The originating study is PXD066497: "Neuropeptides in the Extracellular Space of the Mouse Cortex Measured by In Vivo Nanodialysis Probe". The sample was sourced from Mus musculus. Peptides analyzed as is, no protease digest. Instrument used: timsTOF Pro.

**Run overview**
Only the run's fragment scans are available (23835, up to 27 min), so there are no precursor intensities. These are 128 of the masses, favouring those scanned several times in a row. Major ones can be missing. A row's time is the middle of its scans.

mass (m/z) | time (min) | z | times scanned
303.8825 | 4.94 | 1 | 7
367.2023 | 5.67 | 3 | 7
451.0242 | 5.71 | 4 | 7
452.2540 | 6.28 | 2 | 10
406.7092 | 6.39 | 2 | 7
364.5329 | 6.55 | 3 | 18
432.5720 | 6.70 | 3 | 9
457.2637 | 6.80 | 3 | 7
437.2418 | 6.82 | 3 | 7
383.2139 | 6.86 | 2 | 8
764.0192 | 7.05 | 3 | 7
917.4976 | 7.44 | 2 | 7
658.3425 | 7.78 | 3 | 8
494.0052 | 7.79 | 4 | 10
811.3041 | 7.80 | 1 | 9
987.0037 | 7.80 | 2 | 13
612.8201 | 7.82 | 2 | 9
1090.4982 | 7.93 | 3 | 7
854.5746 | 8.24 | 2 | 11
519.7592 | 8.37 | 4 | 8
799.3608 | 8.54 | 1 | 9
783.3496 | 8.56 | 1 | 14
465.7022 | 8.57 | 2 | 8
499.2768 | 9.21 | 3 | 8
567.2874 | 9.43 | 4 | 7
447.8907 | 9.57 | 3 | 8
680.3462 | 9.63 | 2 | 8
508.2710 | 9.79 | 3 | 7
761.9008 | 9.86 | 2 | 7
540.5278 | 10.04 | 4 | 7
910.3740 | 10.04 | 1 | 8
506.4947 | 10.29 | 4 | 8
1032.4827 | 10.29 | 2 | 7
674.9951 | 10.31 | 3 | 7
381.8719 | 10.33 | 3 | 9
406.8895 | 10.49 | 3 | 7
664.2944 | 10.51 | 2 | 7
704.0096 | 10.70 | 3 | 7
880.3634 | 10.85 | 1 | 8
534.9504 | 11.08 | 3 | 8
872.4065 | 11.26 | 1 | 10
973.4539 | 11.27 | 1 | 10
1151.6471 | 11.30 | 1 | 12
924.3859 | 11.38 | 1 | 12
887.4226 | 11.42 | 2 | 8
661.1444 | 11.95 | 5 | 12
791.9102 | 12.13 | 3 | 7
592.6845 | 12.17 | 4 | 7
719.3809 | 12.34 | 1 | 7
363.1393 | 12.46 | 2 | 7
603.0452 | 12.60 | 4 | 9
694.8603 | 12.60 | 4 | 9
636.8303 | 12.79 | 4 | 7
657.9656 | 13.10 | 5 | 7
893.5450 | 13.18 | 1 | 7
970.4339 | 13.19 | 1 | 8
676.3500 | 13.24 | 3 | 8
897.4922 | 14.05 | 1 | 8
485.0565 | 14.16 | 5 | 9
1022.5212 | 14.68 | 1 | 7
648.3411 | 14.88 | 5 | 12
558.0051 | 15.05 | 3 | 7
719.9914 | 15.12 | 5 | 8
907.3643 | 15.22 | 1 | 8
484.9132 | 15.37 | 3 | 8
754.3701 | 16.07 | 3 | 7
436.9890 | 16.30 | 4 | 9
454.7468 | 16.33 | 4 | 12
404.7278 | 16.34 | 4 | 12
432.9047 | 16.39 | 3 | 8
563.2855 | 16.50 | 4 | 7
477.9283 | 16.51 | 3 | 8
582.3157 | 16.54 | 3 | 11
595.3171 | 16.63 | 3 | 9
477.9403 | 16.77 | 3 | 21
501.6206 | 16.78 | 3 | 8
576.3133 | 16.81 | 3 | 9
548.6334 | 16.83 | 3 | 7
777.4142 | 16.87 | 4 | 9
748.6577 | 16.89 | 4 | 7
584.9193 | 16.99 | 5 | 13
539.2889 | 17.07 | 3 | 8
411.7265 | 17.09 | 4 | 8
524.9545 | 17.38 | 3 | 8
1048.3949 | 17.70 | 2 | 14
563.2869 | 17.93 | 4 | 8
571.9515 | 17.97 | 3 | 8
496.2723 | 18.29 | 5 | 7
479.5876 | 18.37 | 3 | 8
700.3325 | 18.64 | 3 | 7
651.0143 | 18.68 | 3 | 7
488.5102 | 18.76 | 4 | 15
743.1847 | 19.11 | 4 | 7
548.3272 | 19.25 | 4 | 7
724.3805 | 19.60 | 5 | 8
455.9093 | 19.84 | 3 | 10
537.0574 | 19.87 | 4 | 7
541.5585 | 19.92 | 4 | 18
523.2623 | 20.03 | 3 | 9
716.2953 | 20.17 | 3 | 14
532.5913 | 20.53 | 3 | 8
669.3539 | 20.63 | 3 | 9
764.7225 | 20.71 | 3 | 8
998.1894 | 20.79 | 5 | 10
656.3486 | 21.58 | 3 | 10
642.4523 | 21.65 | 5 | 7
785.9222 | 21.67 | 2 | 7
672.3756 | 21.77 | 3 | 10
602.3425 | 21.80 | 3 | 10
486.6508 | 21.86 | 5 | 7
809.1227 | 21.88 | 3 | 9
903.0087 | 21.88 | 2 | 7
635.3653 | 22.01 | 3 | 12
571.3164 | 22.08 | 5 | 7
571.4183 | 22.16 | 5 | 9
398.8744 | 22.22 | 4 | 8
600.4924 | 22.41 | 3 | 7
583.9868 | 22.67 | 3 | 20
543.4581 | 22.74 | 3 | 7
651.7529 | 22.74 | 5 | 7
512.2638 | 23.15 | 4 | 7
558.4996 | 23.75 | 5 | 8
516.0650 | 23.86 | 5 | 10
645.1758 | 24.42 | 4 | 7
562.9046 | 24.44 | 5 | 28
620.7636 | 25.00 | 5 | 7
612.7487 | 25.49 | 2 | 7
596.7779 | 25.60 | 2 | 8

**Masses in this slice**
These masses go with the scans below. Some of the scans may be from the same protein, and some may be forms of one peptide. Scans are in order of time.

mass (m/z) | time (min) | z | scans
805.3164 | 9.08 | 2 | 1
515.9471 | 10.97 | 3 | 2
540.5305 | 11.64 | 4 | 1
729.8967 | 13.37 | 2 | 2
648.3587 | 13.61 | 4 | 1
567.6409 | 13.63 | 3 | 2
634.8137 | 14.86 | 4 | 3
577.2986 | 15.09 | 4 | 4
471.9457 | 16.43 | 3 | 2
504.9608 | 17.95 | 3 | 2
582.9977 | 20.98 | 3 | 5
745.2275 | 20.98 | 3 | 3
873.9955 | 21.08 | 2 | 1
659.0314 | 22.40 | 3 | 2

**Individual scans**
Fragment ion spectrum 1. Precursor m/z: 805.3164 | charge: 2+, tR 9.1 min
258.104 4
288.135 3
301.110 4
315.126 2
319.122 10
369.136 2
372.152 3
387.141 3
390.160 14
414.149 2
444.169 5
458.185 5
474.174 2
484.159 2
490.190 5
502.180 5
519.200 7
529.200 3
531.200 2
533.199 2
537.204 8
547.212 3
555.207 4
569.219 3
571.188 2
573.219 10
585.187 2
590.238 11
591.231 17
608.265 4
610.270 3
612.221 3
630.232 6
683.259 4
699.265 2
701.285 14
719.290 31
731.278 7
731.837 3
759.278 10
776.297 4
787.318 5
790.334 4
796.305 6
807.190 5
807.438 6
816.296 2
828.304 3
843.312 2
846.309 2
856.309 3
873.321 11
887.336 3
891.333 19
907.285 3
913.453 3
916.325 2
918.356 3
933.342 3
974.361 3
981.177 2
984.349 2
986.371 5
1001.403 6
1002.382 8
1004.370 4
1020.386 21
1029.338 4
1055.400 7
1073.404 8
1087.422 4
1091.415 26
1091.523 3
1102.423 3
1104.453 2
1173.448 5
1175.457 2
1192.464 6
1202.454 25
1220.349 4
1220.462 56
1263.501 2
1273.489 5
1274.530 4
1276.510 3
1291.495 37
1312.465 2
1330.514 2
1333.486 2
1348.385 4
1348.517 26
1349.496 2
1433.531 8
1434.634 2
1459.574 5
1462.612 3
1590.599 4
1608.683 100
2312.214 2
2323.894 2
Ions assigned: 319.122 y4, 390.160 y5, 519.200 y6, 590.238 y7, 288.135 b2, 490.190 b4, 591.231 b5, 719.290 b6, 891.333 b8, 1020.386 b9, 1091.415 b10, 1220.462 b11, 1291.495 b12, 1348.517 b13, 301.110 y4-H2O, 372.152 y5-H2O, 816.296 y9-H2O, 1102.423 y12-H2O, 573.219 b5-H2O, 701.285 b6-H2O, 759.278 b7-NH3, 873.321 b8-H2O, 1002.382 b9-H2O, 1073.404 b10-H2O, 1202.454 b11-H2O, 1273.489 b12-H2O, 1330.514 b13-H2O, 1192.464 a11, 1263.501 a12, 796.305 prec-H2O++, 258.104 EAG internal, 315.126 AGEG internal
Candidate peptides: {"WTSDTQGDEAEAGEGG": "very strong, 98%"}
From: 14-3-3 protein zeta/delta (Ywhaz, P63101)

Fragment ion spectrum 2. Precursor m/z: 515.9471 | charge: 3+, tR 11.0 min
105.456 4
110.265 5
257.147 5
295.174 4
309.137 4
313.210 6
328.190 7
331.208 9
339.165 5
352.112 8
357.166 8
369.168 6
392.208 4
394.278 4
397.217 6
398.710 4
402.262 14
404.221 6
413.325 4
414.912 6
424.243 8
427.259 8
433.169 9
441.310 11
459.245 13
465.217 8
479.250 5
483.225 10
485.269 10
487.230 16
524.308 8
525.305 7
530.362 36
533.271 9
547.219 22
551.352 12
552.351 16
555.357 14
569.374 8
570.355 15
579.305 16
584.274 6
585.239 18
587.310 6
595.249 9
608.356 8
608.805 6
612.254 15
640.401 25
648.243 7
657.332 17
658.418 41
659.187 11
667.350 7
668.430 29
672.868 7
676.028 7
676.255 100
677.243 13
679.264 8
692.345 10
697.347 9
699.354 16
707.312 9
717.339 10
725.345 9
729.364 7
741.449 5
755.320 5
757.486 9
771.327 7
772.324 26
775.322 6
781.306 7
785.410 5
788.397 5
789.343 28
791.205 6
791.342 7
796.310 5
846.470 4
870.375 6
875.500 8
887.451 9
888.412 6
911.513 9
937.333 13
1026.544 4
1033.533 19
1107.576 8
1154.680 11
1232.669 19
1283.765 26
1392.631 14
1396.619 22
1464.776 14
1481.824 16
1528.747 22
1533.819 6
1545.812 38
Ions assigned: 402.262 y4, 530.362 y5, 658.418 y6, 757.486 y7, 433.169 b3, 547.219 b4, 676.255 b5, 789.343 b6, 888.412 b7, 612.254 b5-CH4SO, 725.345 b6-CH4SO, 771.327 b6-H2O, 772.324 b6-NH3, 1545.812 prec, 485.269 KNEL internal
Candidate peptides: {"(ac)-M(ox)DKNELVQKAKLA": "very strong, 99%"}
From: 14-3-3 protein zeta/delta (Ywhaz, P63101)

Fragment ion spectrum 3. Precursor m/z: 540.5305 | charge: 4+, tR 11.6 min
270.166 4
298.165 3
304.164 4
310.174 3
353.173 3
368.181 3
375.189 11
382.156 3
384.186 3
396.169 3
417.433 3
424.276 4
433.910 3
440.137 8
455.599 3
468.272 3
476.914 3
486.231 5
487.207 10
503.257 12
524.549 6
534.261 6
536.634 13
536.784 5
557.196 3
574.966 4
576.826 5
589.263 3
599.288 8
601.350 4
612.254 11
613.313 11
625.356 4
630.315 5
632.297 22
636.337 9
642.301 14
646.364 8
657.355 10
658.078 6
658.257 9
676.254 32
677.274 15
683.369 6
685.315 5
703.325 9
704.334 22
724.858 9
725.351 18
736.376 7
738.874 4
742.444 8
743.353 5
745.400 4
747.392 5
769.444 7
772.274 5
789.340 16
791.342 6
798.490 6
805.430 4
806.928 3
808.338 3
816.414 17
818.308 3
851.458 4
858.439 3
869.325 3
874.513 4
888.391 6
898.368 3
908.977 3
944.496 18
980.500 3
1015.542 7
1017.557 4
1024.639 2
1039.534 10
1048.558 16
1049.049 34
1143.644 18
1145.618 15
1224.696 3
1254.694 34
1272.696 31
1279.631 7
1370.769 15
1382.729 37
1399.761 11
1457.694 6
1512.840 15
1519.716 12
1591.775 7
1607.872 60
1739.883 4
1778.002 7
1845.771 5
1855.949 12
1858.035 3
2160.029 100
Relative to scan 2, the neutral mass is about 613.27 Da heavier. Shared peaks include scan 2's b5 and b6. Shifted by that mass: scan 2's y4 to 1015.542 (y9 here), y5 to 1143.644 (y10 here), y7 to 1370.769 (y12 here).
Ions assigned: 304.164 y2, 503.257 y4, 632.297 y5, 703.325 y6, 816.414 y7, 1015.542 y9, 1143.644 y10, 1370.769 y12, 742.444 y13++, 657.355 y17+++, 676.254 b5, 789.340 b6, 1855.949 b16, 486.231 y4-NH3, 685.315 y6-H2O, 1254.694 y11-NH3, 658.257 b5-H2O
Candidate peptides: {"(ac)-M(ox)DKNELVQKAKLAEQAER": "very strong, 99%"}
From: 14-3-3 protein zeta/delta (Ywhaz, P63101)

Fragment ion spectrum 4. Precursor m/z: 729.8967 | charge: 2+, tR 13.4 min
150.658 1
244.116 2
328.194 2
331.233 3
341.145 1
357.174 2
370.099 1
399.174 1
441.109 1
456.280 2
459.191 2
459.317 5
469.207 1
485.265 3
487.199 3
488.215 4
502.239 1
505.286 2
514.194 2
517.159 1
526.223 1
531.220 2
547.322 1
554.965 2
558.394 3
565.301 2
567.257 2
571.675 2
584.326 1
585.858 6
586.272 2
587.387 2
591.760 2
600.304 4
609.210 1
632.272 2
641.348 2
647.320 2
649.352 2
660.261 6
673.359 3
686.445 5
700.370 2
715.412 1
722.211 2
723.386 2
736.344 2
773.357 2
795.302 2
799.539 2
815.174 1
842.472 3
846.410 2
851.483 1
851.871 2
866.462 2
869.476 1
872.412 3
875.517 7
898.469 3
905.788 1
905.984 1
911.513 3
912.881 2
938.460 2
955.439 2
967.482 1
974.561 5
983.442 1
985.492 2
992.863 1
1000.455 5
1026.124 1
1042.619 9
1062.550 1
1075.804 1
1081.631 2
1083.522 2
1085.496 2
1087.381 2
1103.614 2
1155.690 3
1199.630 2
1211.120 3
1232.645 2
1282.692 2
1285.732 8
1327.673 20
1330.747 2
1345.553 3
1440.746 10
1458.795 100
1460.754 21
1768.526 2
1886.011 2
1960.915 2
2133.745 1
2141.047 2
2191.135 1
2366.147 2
Ions assigned: 331.233 y3, 459.317 y4, 587.387 y5, 686.445 y6, 799.539 y7, 1042.619 y9, 585.858 y10++, 1285.732 y11, 531.220 b4, 660.261 b5, 773.357 b6, 872.412 b7, 1000.455 b8, 1199.630 b10, 600.304 b10++, 1327.673 b11, 456.280 y8-NH3++, 399.174 b3-H2O, 514.194 b4-NH3, 983.442 b8-NH3, 1458.795 prec
Candidate peptides: {"(ac)-MDKNELVQKAKL": "very strong, 99%"}
From: 14-3-3 protein zeta/delta (Ywhaz, P63101)
Probably mixed in: VEEEVDAMLAVKK, charge 2, m/z 730.89; its peaks: 487.199 b4, 558.394 y5, 586.272 b5, 974.561 y9, 1232.645 y11

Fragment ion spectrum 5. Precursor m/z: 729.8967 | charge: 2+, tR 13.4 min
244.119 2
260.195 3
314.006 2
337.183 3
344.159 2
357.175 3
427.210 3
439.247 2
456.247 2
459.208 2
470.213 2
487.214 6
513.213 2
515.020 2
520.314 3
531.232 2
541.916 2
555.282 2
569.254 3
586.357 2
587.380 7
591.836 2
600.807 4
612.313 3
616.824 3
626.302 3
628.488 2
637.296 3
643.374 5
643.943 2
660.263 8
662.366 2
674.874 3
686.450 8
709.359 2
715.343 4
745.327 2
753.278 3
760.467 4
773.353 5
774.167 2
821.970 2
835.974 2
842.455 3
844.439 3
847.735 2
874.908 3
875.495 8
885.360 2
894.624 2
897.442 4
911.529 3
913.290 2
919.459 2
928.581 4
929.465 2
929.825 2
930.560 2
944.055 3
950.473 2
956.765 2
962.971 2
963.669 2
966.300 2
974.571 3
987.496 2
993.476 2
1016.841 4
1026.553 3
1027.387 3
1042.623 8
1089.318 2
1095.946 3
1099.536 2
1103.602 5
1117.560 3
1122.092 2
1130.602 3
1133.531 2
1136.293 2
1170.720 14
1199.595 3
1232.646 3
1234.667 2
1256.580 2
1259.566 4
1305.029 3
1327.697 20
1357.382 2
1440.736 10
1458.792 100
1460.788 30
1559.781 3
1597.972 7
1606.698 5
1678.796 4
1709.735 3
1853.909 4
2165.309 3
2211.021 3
The same precursor as scan 4 and at about the same time. The peaks in common include that scan's b4, b5, b6, b11, y5, y6 and y9.
Ions assigned: 260.195 y2, 587.380 y5, 686.450 y6, 928.581 y8, 1042.623 y9, 1170.720 y10, 643.374 y11++, 531.232 b4, 660.263 b5, 773.353 b6, 1199.595 b10, 1327.697 b11, 513.213 b4-H2O, 1458.792 prec
Candidate peptides: {"(ac)-MDKNELVQKAKL": "very strong, 99%"}
From: 14-3-3 protein zeta/delta (Ywhaz, P63101)
Probably mixed in: VEEEVDAMLAVKK, charge 2, m/z 730.89; its peaks: 760.467 y7, 875.495 y8, 974.571 y9, 1103.602 y10, 1232.646 y11

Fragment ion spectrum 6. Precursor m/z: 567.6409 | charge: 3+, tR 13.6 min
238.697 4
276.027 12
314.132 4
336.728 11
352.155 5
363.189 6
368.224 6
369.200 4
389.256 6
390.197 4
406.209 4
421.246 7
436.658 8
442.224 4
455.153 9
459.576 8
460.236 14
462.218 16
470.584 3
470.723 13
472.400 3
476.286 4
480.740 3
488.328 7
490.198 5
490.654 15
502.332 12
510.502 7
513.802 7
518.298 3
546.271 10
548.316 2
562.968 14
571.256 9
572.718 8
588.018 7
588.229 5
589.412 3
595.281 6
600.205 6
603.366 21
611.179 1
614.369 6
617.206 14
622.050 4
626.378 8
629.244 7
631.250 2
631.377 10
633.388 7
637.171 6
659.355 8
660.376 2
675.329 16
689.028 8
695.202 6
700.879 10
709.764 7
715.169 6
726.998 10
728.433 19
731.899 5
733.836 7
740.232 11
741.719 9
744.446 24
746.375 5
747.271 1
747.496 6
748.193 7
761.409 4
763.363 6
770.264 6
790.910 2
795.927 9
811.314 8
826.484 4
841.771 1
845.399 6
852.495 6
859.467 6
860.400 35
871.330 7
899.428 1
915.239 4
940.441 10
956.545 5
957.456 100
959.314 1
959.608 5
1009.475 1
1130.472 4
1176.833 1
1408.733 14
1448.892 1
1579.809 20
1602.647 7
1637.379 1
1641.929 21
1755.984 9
Ions assigned: 363.189 y3, 460.236 y4, 675.329 y6, 746.375 y7, 860.400 y8, 957.456 y9, 518.298 b4, 631.377 b5, 513.802 b9++, 442.224 y4-H2O, 940.441 y9-NH3, 470.723 y9-NH3++, 548.316 b10-H2O++, 314.132 PES internal, 389.256 KFL internal, 595.281 PNASQP internal
Candidate peptides: {"LEKFLIPNASQPESK": "very strong, 99%"}
From: 14-3-3 protein zeta/delta (Ywhaz, P63101)

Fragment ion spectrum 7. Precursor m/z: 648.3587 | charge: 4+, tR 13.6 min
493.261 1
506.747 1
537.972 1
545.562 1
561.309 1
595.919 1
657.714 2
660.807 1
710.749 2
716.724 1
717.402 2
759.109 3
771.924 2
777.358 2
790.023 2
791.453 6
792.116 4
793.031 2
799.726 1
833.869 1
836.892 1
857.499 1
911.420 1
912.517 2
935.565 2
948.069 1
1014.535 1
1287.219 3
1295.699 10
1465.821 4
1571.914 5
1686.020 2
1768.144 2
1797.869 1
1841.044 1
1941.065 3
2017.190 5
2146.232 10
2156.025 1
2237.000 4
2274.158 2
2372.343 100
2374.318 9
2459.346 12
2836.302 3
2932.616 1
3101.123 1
Ions assigned: 1571.914 y13, 935.565 y16++, 2017.190 y17, 2146.232 y18, 759.109 y19+++, 2372.343 y20, 791.453 y20+++, 2459.346 y21, 1295.699 prec++
Candidate peptides: {"MSPEEFGKLALWKRNELKKKAS": "strong, 90%"}
From: Dematin (Dmtn, Q9WV69)

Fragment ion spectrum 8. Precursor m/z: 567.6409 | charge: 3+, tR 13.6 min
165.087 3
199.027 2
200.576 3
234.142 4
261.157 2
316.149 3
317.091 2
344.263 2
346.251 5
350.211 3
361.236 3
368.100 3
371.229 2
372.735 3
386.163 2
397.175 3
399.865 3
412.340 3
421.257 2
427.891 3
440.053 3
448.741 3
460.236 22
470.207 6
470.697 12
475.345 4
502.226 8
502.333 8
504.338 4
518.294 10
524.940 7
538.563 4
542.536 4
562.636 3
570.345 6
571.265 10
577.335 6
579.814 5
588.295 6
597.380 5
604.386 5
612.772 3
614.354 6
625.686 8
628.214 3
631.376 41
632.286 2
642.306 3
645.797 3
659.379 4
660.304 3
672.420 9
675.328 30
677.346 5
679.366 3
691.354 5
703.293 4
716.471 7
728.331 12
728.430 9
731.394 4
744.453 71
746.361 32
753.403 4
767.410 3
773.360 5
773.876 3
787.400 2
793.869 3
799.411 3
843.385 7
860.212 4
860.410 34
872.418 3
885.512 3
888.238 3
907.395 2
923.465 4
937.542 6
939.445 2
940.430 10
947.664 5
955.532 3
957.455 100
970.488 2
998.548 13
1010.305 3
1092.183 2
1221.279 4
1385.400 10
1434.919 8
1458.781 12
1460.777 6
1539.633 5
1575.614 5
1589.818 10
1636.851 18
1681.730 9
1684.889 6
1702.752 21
The same precursor as scan 6 and at about the same time. Shared peaks include that scan's b4, b5, y4, y6, y7, y8 and y9.
Ions assigned: 234.142 y2, 460.236 y4, 588.295 y5, 675.328 y6, 746.361 y7, 860.410 y8, 957.455 y9, 1458.781 y13, 371.229 b3, 518.294 b4, 631.376 b5, 744.453 b6, 372.735 b6++, 421.257 b7++, 571.265 y5-NH3, 843.385 y8-NH3, 939.445 y9-H2O, 940.430 y9-NH3, 614.354 b5-NH3, 937.542 b8-H2O, 261.157 FL internal, 502.333 KFLI internal
Candidate peptides: {"LEKFLIPNASQPESK": "very strong, 99%"}
From: 14-3-3 protein zeta/delta (Ywhaz, P63101)

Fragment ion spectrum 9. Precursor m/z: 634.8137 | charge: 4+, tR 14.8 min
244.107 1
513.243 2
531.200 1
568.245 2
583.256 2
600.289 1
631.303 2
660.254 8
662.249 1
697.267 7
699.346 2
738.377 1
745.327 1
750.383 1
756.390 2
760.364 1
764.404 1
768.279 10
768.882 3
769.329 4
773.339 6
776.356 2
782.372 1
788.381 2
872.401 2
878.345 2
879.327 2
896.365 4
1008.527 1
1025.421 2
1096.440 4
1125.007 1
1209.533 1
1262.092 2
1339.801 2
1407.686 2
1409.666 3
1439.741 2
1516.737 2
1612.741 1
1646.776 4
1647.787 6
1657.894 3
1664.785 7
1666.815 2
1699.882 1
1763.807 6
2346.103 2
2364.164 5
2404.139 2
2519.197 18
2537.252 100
Against scan 4, the neutral mass is about 1077.45 Da heavier. Shared peaks include that scan's b5, b6 and b7.
Ions assigned: 568.245 y4, 697.267 y5, 896.365 y7, 1025.421 y8, 1096.440 y9, 1209.533 y10, 768.882 y13++, 1664.785 y14, 788.381 y20+++, 660.254 b5, 773.339 b6, 872.401 b7, 878.345 y7-H2O, 879.327 y7-NH3, 760.364 y13-NH3++, 1646.776 y14-H2O, 1647.787 y14-NH3, 2346.103 y20-NH3
Candidate peptides: {"(ac)-MDKNELVQKAKLAEQAERYDD": "very strong, 99%"}
From: 14-3-3 protein zeta/delta (Ywhaz, P63101)

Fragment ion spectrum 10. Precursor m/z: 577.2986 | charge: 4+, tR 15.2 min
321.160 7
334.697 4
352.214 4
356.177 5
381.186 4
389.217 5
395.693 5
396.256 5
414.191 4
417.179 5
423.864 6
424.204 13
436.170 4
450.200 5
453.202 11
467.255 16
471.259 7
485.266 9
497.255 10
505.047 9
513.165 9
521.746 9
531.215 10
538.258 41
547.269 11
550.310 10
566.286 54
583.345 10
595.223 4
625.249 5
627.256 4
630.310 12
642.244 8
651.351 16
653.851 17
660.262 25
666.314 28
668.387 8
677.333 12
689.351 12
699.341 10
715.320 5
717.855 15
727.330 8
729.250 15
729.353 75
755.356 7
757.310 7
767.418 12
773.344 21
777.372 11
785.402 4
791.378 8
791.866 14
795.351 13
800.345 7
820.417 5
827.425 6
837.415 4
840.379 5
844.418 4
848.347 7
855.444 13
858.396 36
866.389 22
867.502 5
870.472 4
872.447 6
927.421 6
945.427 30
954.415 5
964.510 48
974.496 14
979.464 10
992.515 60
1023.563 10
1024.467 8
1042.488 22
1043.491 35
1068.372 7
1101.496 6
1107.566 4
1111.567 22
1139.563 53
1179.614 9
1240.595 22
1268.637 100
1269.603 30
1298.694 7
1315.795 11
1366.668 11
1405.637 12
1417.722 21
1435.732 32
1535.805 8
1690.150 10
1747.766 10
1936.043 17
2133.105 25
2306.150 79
Compared with scan 9, this peptide measures about 230.06 Da lighter. Recurring here: that scan's b5 and b6. Shifted by that mass, divided by the ion's charge: scan 9's y7 to 666.314 (y5 here), y8 to 795.351 (y6 here), y9 to 866.389 (y7 here), y10 to 979.464 (y8 here), y13++ to 653.851 (y11++ here).
Ions assigned: 538.258 y4, 666.314 y5, 795.351 y6, 866.389 y7, 979.464 y8, 1107.566 y9, 653.851 y11++, 767.418 y13++, 2133.105 y18, 417.179 b3, 531.215 b4, 660.262 b5, 773.344 b6, 321.160 y2-NH3, 450.200 y3-NH3, 1417.722 y12-NH3, 642.244 b5-H2O, 2306.150 prec
Candidate peptides: {"(ac)-MDKNELVQKAKLAEQAERY": "very strong, 99%"}
From: 14-3-3 protein zeta/delta (Ywhaz, P63101)

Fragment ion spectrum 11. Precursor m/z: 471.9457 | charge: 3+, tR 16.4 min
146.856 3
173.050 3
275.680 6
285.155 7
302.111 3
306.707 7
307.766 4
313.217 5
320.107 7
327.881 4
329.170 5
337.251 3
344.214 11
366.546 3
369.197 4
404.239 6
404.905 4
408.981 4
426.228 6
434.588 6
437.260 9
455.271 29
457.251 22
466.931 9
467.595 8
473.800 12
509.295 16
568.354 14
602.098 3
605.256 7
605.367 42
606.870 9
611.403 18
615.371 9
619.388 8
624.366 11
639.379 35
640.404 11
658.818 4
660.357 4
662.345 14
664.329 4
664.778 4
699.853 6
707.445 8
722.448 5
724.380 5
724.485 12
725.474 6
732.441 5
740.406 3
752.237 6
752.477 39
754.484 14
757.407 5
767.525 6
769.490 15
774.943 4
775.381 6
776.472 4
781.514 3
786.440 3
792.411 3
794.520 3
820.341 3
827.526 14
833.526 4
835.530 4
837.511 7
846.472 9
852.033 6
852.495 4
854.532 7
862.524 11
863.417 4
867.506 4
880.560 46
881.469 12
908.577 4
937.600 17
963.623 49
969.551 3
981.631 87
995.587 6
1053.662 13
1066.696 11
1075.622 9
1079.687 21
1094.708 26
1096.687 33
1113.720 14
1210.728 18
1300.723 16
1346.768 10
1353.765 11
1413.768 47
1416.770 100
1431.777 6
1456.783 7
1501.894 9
Ions assigned: 662.345 y5, 846.472 y7, 455.271 b4, 568.354 b5, 752.477 b7, 880.560 b8, 981.631 b9, 1094.708 b10, 605.367 b11++, 302.111 y2-H2O, 437.260 b4-H2O, 275.680 b5-H2O++, 963.623 b9-H2O, 724.485 a7
Candidate peptides: {"(ac)-AGRKLALKTIDW": "very strong, 99%"}
From: ATP synthase peripheral stalk subunit d, mitochondrial (Atp5pd, Q9DCX2)

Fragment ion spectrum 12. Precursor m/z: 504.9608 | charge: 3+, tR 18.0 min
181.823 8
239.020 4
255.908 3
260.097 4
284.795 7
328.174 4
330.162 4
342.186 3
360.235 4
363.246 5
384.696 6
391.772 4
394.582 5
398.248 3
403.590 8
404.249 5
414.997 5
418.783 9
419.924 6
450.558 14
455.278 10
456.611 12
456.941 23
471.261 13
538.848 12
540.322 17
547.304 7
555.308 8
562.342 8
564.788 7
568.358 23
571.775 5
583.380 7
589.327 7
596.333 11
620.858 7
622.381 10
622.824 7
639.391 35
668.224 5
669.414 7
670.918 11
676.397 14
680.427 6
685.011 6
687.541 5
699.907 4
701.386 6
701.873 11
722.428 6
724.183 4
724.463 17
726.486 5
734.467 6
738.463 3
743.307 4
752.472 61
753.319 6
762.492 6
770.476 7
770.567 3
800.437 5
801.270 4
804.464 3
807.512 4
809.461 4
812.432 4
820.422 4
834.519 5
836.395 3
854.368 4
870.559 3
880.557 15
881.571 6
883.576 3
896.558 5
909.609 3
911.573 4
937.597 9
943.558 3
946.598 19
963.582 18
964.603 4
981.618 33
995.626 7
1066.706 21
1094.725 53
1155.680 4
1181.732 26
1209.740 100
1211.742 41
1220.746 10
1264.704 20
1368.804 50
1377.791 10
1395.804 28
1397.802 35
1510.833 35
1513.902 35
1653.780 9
Relative to scan 11, the neutral mass is about 99.05 Da heavier. The peaks in common include scan 11's b4, b5, b7, b8, b9 and b10.
Ions assigned: 455.278 b4, 568.358 b5, 639.391 b6, 752.472 b7, 880.557 b8, 981.618 b9, 1094.725 b10, 1209.740 b11, 1395.804 b12, 734.467 b7-H2O, 964.603 b9-NH3, 538.848 b10-H2O++, 1377.791 b12-H2O, 1066.706 a10, 1181.732 a11
Candidate peptides: {"(ac)-AGRKLALKTIDWV": "strong, 90%"}
From: ATP synthase peripheral stalk subunit d, mitochondrial (Atp5pd, Q9DCX2)

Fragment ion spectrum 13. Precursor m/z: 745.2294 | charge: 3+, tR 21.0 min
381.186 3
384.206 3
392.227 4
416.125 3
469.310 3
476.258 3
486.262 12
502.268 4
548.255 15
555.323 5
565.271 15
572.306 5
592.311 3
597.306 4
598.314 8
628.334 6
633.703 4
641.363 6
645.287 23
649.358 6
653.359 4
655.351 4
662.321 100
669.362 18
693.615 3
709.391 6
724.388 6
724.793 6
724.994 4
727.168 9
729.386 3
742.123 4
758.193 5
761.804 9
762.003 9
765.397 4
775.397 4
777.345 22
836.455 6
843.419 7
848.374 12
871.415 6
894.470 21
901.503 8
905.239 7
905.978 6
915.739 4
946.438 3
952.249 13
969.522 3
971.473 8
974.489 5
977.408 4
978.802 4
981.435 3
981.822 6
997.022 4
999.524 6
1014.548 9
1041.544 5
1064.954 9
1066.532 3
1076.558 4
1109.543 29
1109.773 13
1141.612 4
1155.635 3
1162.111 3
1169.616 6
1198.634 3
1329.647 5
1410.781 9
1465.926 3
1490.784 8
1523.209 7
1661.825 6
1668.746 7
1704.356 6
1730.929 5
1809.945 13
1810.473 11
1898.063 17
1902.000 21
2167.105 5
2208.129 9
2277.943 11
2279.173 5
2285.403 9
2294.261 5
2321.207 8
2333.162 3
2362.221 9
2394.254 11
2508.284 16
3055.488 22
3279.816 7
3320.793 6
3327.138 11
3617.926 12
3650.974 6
Ions assigned: nothing assigned
Candidate peptides: none found

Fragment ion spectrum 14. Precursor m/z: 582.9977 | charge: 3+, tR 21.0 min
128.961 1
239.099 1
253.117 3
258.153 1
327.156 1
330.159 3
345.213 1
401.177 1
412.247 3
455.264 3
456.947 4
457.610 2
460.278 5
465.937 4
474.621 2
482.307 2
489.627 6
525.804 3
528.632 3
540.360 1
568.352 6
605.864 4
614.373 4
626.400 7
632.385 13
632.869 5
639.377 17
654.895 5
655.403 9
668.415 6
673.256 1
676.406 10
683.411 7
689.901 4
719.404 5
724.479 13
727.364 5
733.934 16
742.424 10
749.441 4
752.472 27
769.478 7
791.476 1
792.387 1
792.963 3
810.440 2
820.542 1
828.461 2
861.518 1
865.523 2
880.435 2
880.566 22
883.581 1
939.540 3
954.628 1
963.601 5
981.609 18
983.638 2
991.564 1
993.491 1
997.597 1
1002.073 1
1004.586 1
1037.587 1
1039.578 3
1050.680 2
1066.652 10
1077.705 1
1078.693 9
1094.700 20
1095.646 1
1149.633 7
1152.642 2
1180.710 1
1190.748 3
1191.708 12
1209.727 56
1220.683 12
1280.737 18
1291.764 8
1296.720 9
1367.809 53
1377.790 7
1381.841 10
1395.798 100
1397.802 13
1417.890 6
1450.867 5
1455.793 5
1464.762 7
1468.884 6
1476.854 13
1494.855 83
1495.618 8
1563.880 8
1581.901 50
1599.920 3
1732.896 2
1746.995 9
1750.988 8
Compared with scan 12, the neutral mass is about 234.11 Da heavier. The peaks in common include that scan's b5, b7, b8, b9, b11 and b12.
Ions assigned: 253.117 y2, 455.264 b4, 568.352 b5, 752.472 b7, 880.566 b8, 981.609 b9, 1094.700 b10, 1209.727 b11, 1395.798 b12, 1494.855 b13, 1581.901 b14, 963.601 b9-H2O, 482.307 b9-H2O++, 1191.708 b11-H2O, 1377.790 b12-H2O, 689.901 b12-NH3++, 1476.854 b13-H2O, 1563.880 b14-H2O, 540.360 a5, 724.479 a7, 1367.809 a12, 401.177 DWV internal
Candidate peptides: {"(ac)-AGRKLALKTIDWVSF": "very strong, 99%"}
From: ATP synthase peripheral stalk subunit d, mitochondrial (Atp5pd, Q9DCX2)

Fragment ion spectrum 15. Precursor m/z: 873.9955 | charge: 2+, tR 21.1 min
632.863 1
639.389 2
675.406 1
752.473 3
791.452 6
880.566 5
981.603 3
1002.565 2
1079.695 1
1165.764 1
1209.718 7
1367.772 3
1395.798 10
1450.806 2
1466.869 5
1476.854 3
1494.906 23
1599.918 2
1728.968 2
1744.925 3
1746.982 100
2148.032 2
Same neutral mass as scan 14, at another charge and at about the same time. The peaks in common include that scan's b7, b8, b9, b11 and b12.
Ions assigned: 639.389 b6, 752.473 b7, 880.566 b8, 981.603 b9, 1209.718 b11, 1395.798 b12, 791.452 b14++, 1476.854 b13-H2O, 1746.982 prec
Candidate peptides: {"(ac)-AGRKLALKTIDWVSF": "very strong, 99%"}
From: ATP synthase peripheral stalk subunit d, mitochondrial (Atp5pd, Q9DCX2)

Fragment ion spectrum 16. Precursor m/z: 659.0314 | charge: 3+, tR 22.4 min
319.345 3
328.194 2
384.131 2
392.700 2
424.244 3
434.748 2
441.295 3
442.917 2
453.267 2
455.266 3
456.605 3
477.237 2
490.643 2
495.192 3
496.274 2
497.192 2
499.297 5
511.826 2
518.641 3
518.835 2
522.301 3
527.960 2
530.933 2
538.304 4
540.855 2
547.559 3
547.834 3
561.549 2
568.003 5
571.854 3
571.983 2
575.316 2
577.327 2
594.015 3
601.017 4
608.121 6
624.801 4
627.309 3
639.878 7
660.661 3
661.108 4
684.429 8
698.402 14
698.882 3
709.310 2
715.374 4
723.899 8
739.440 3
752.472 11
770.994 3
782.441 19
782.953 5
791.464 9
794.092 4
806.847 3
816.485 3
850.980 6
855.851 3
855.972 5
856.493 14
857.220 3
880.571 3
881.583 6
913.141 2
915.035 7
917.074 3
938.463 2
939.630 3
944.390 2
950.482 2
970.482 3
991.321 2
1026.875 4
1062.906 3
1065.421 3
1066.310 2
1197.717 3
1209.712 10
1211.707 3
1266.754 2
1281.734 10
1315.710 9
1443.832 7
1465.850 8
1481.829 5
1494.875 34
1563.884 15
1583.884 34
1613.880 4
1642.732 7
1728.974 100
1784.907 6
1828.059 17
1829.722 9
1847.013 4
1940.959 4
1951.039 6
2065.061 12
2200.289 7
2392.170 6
Against scan 15, the neutral mass is about 228.10 Da heavier. The peaks in common include that scan's b7, b8, b11 and b14++.
Ions assigned: 455.266 b4, 752.472 b7, 880.571 b8, 1209.712 b11, 698.402 b12++, 1494.875 b13, 791.464 b14++, 1728.974 b15, 1828.059 b16, 739.440 b13-NH3++, 1563.884 b14-H2O, 782.441 b14-H2O++, 782.953 b14-NH3++, 855.972 b15-H2O++, 856.493 b15-NH3++
Candidate peptides: {"(ac)-AGRKLALKTIDWVSFVE": "strong, 95%"}
From: ATP synthase peripheral stalk subunit d, mitochondrial (Atp5pd, Q9DCX2)

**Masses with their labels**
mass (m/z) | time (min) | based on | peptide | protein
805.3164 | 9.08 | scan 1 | WTSDTQGDEAEAGEGG | Ywhaz
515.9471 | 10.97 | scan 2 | (ac)-M(ox)DKNELVQKAKLA | Ywhaz
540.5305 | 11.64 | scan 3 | (ac)-M(ox)DKNELVQKAKLAEQAER | Ywhaz
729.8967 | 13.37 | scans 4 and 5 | (ac)-MDKNELVQKAKL | Ywhaz
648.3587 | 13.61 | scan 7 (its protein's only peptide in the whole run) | MSPEEFGKLALWKRNELKKKAS | Dmtn (rests on one peptide)
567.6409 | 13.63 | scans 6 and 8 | LEKFLIPNASQPESK | Ywhaz
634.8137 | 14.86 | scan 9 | (ac)-MDKNELVQKAKLAEQAERYDD | Ywhaz
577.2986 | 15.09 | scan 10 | (ac)-MDKNELVQKAKLAEQAERY | Ywhaz
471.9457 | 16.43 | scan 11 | (ac)-AGRKLALKTIDW | Atp5pd
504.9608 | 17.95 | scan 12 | (ac)-AGRKLALKTIDWV | Atp5pd
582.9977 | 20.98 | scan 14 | (ac)-AGRKLALKTIDWVSF | Atp5pd
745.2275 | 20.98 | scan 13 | unassigned | -
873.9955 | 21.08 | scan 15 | (ac)-AGRKLALKTIDWVSF | Atp5pd
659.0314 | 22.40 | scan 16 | (ac)-AGRKLALKTIDWVSFVE | Atp5pd

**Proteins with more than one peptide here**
- Scans 1, 2, 3, 4, 5, 6, 8, 9 and 10: 7 peptides of 14-3-3 protein zeta/delta (Ywhaz, P63101). These scans cover residues 1-21, 101-115 and 228-243 of its 245 residues.
- Scans 11, 12, 14, 15 and 16: 4 peptides of ATP synthase peripheral stalk subunit d, mitochondrial (Atp5pd, Q9DCX2). These scans cover residues 2-18 of its 161 residues.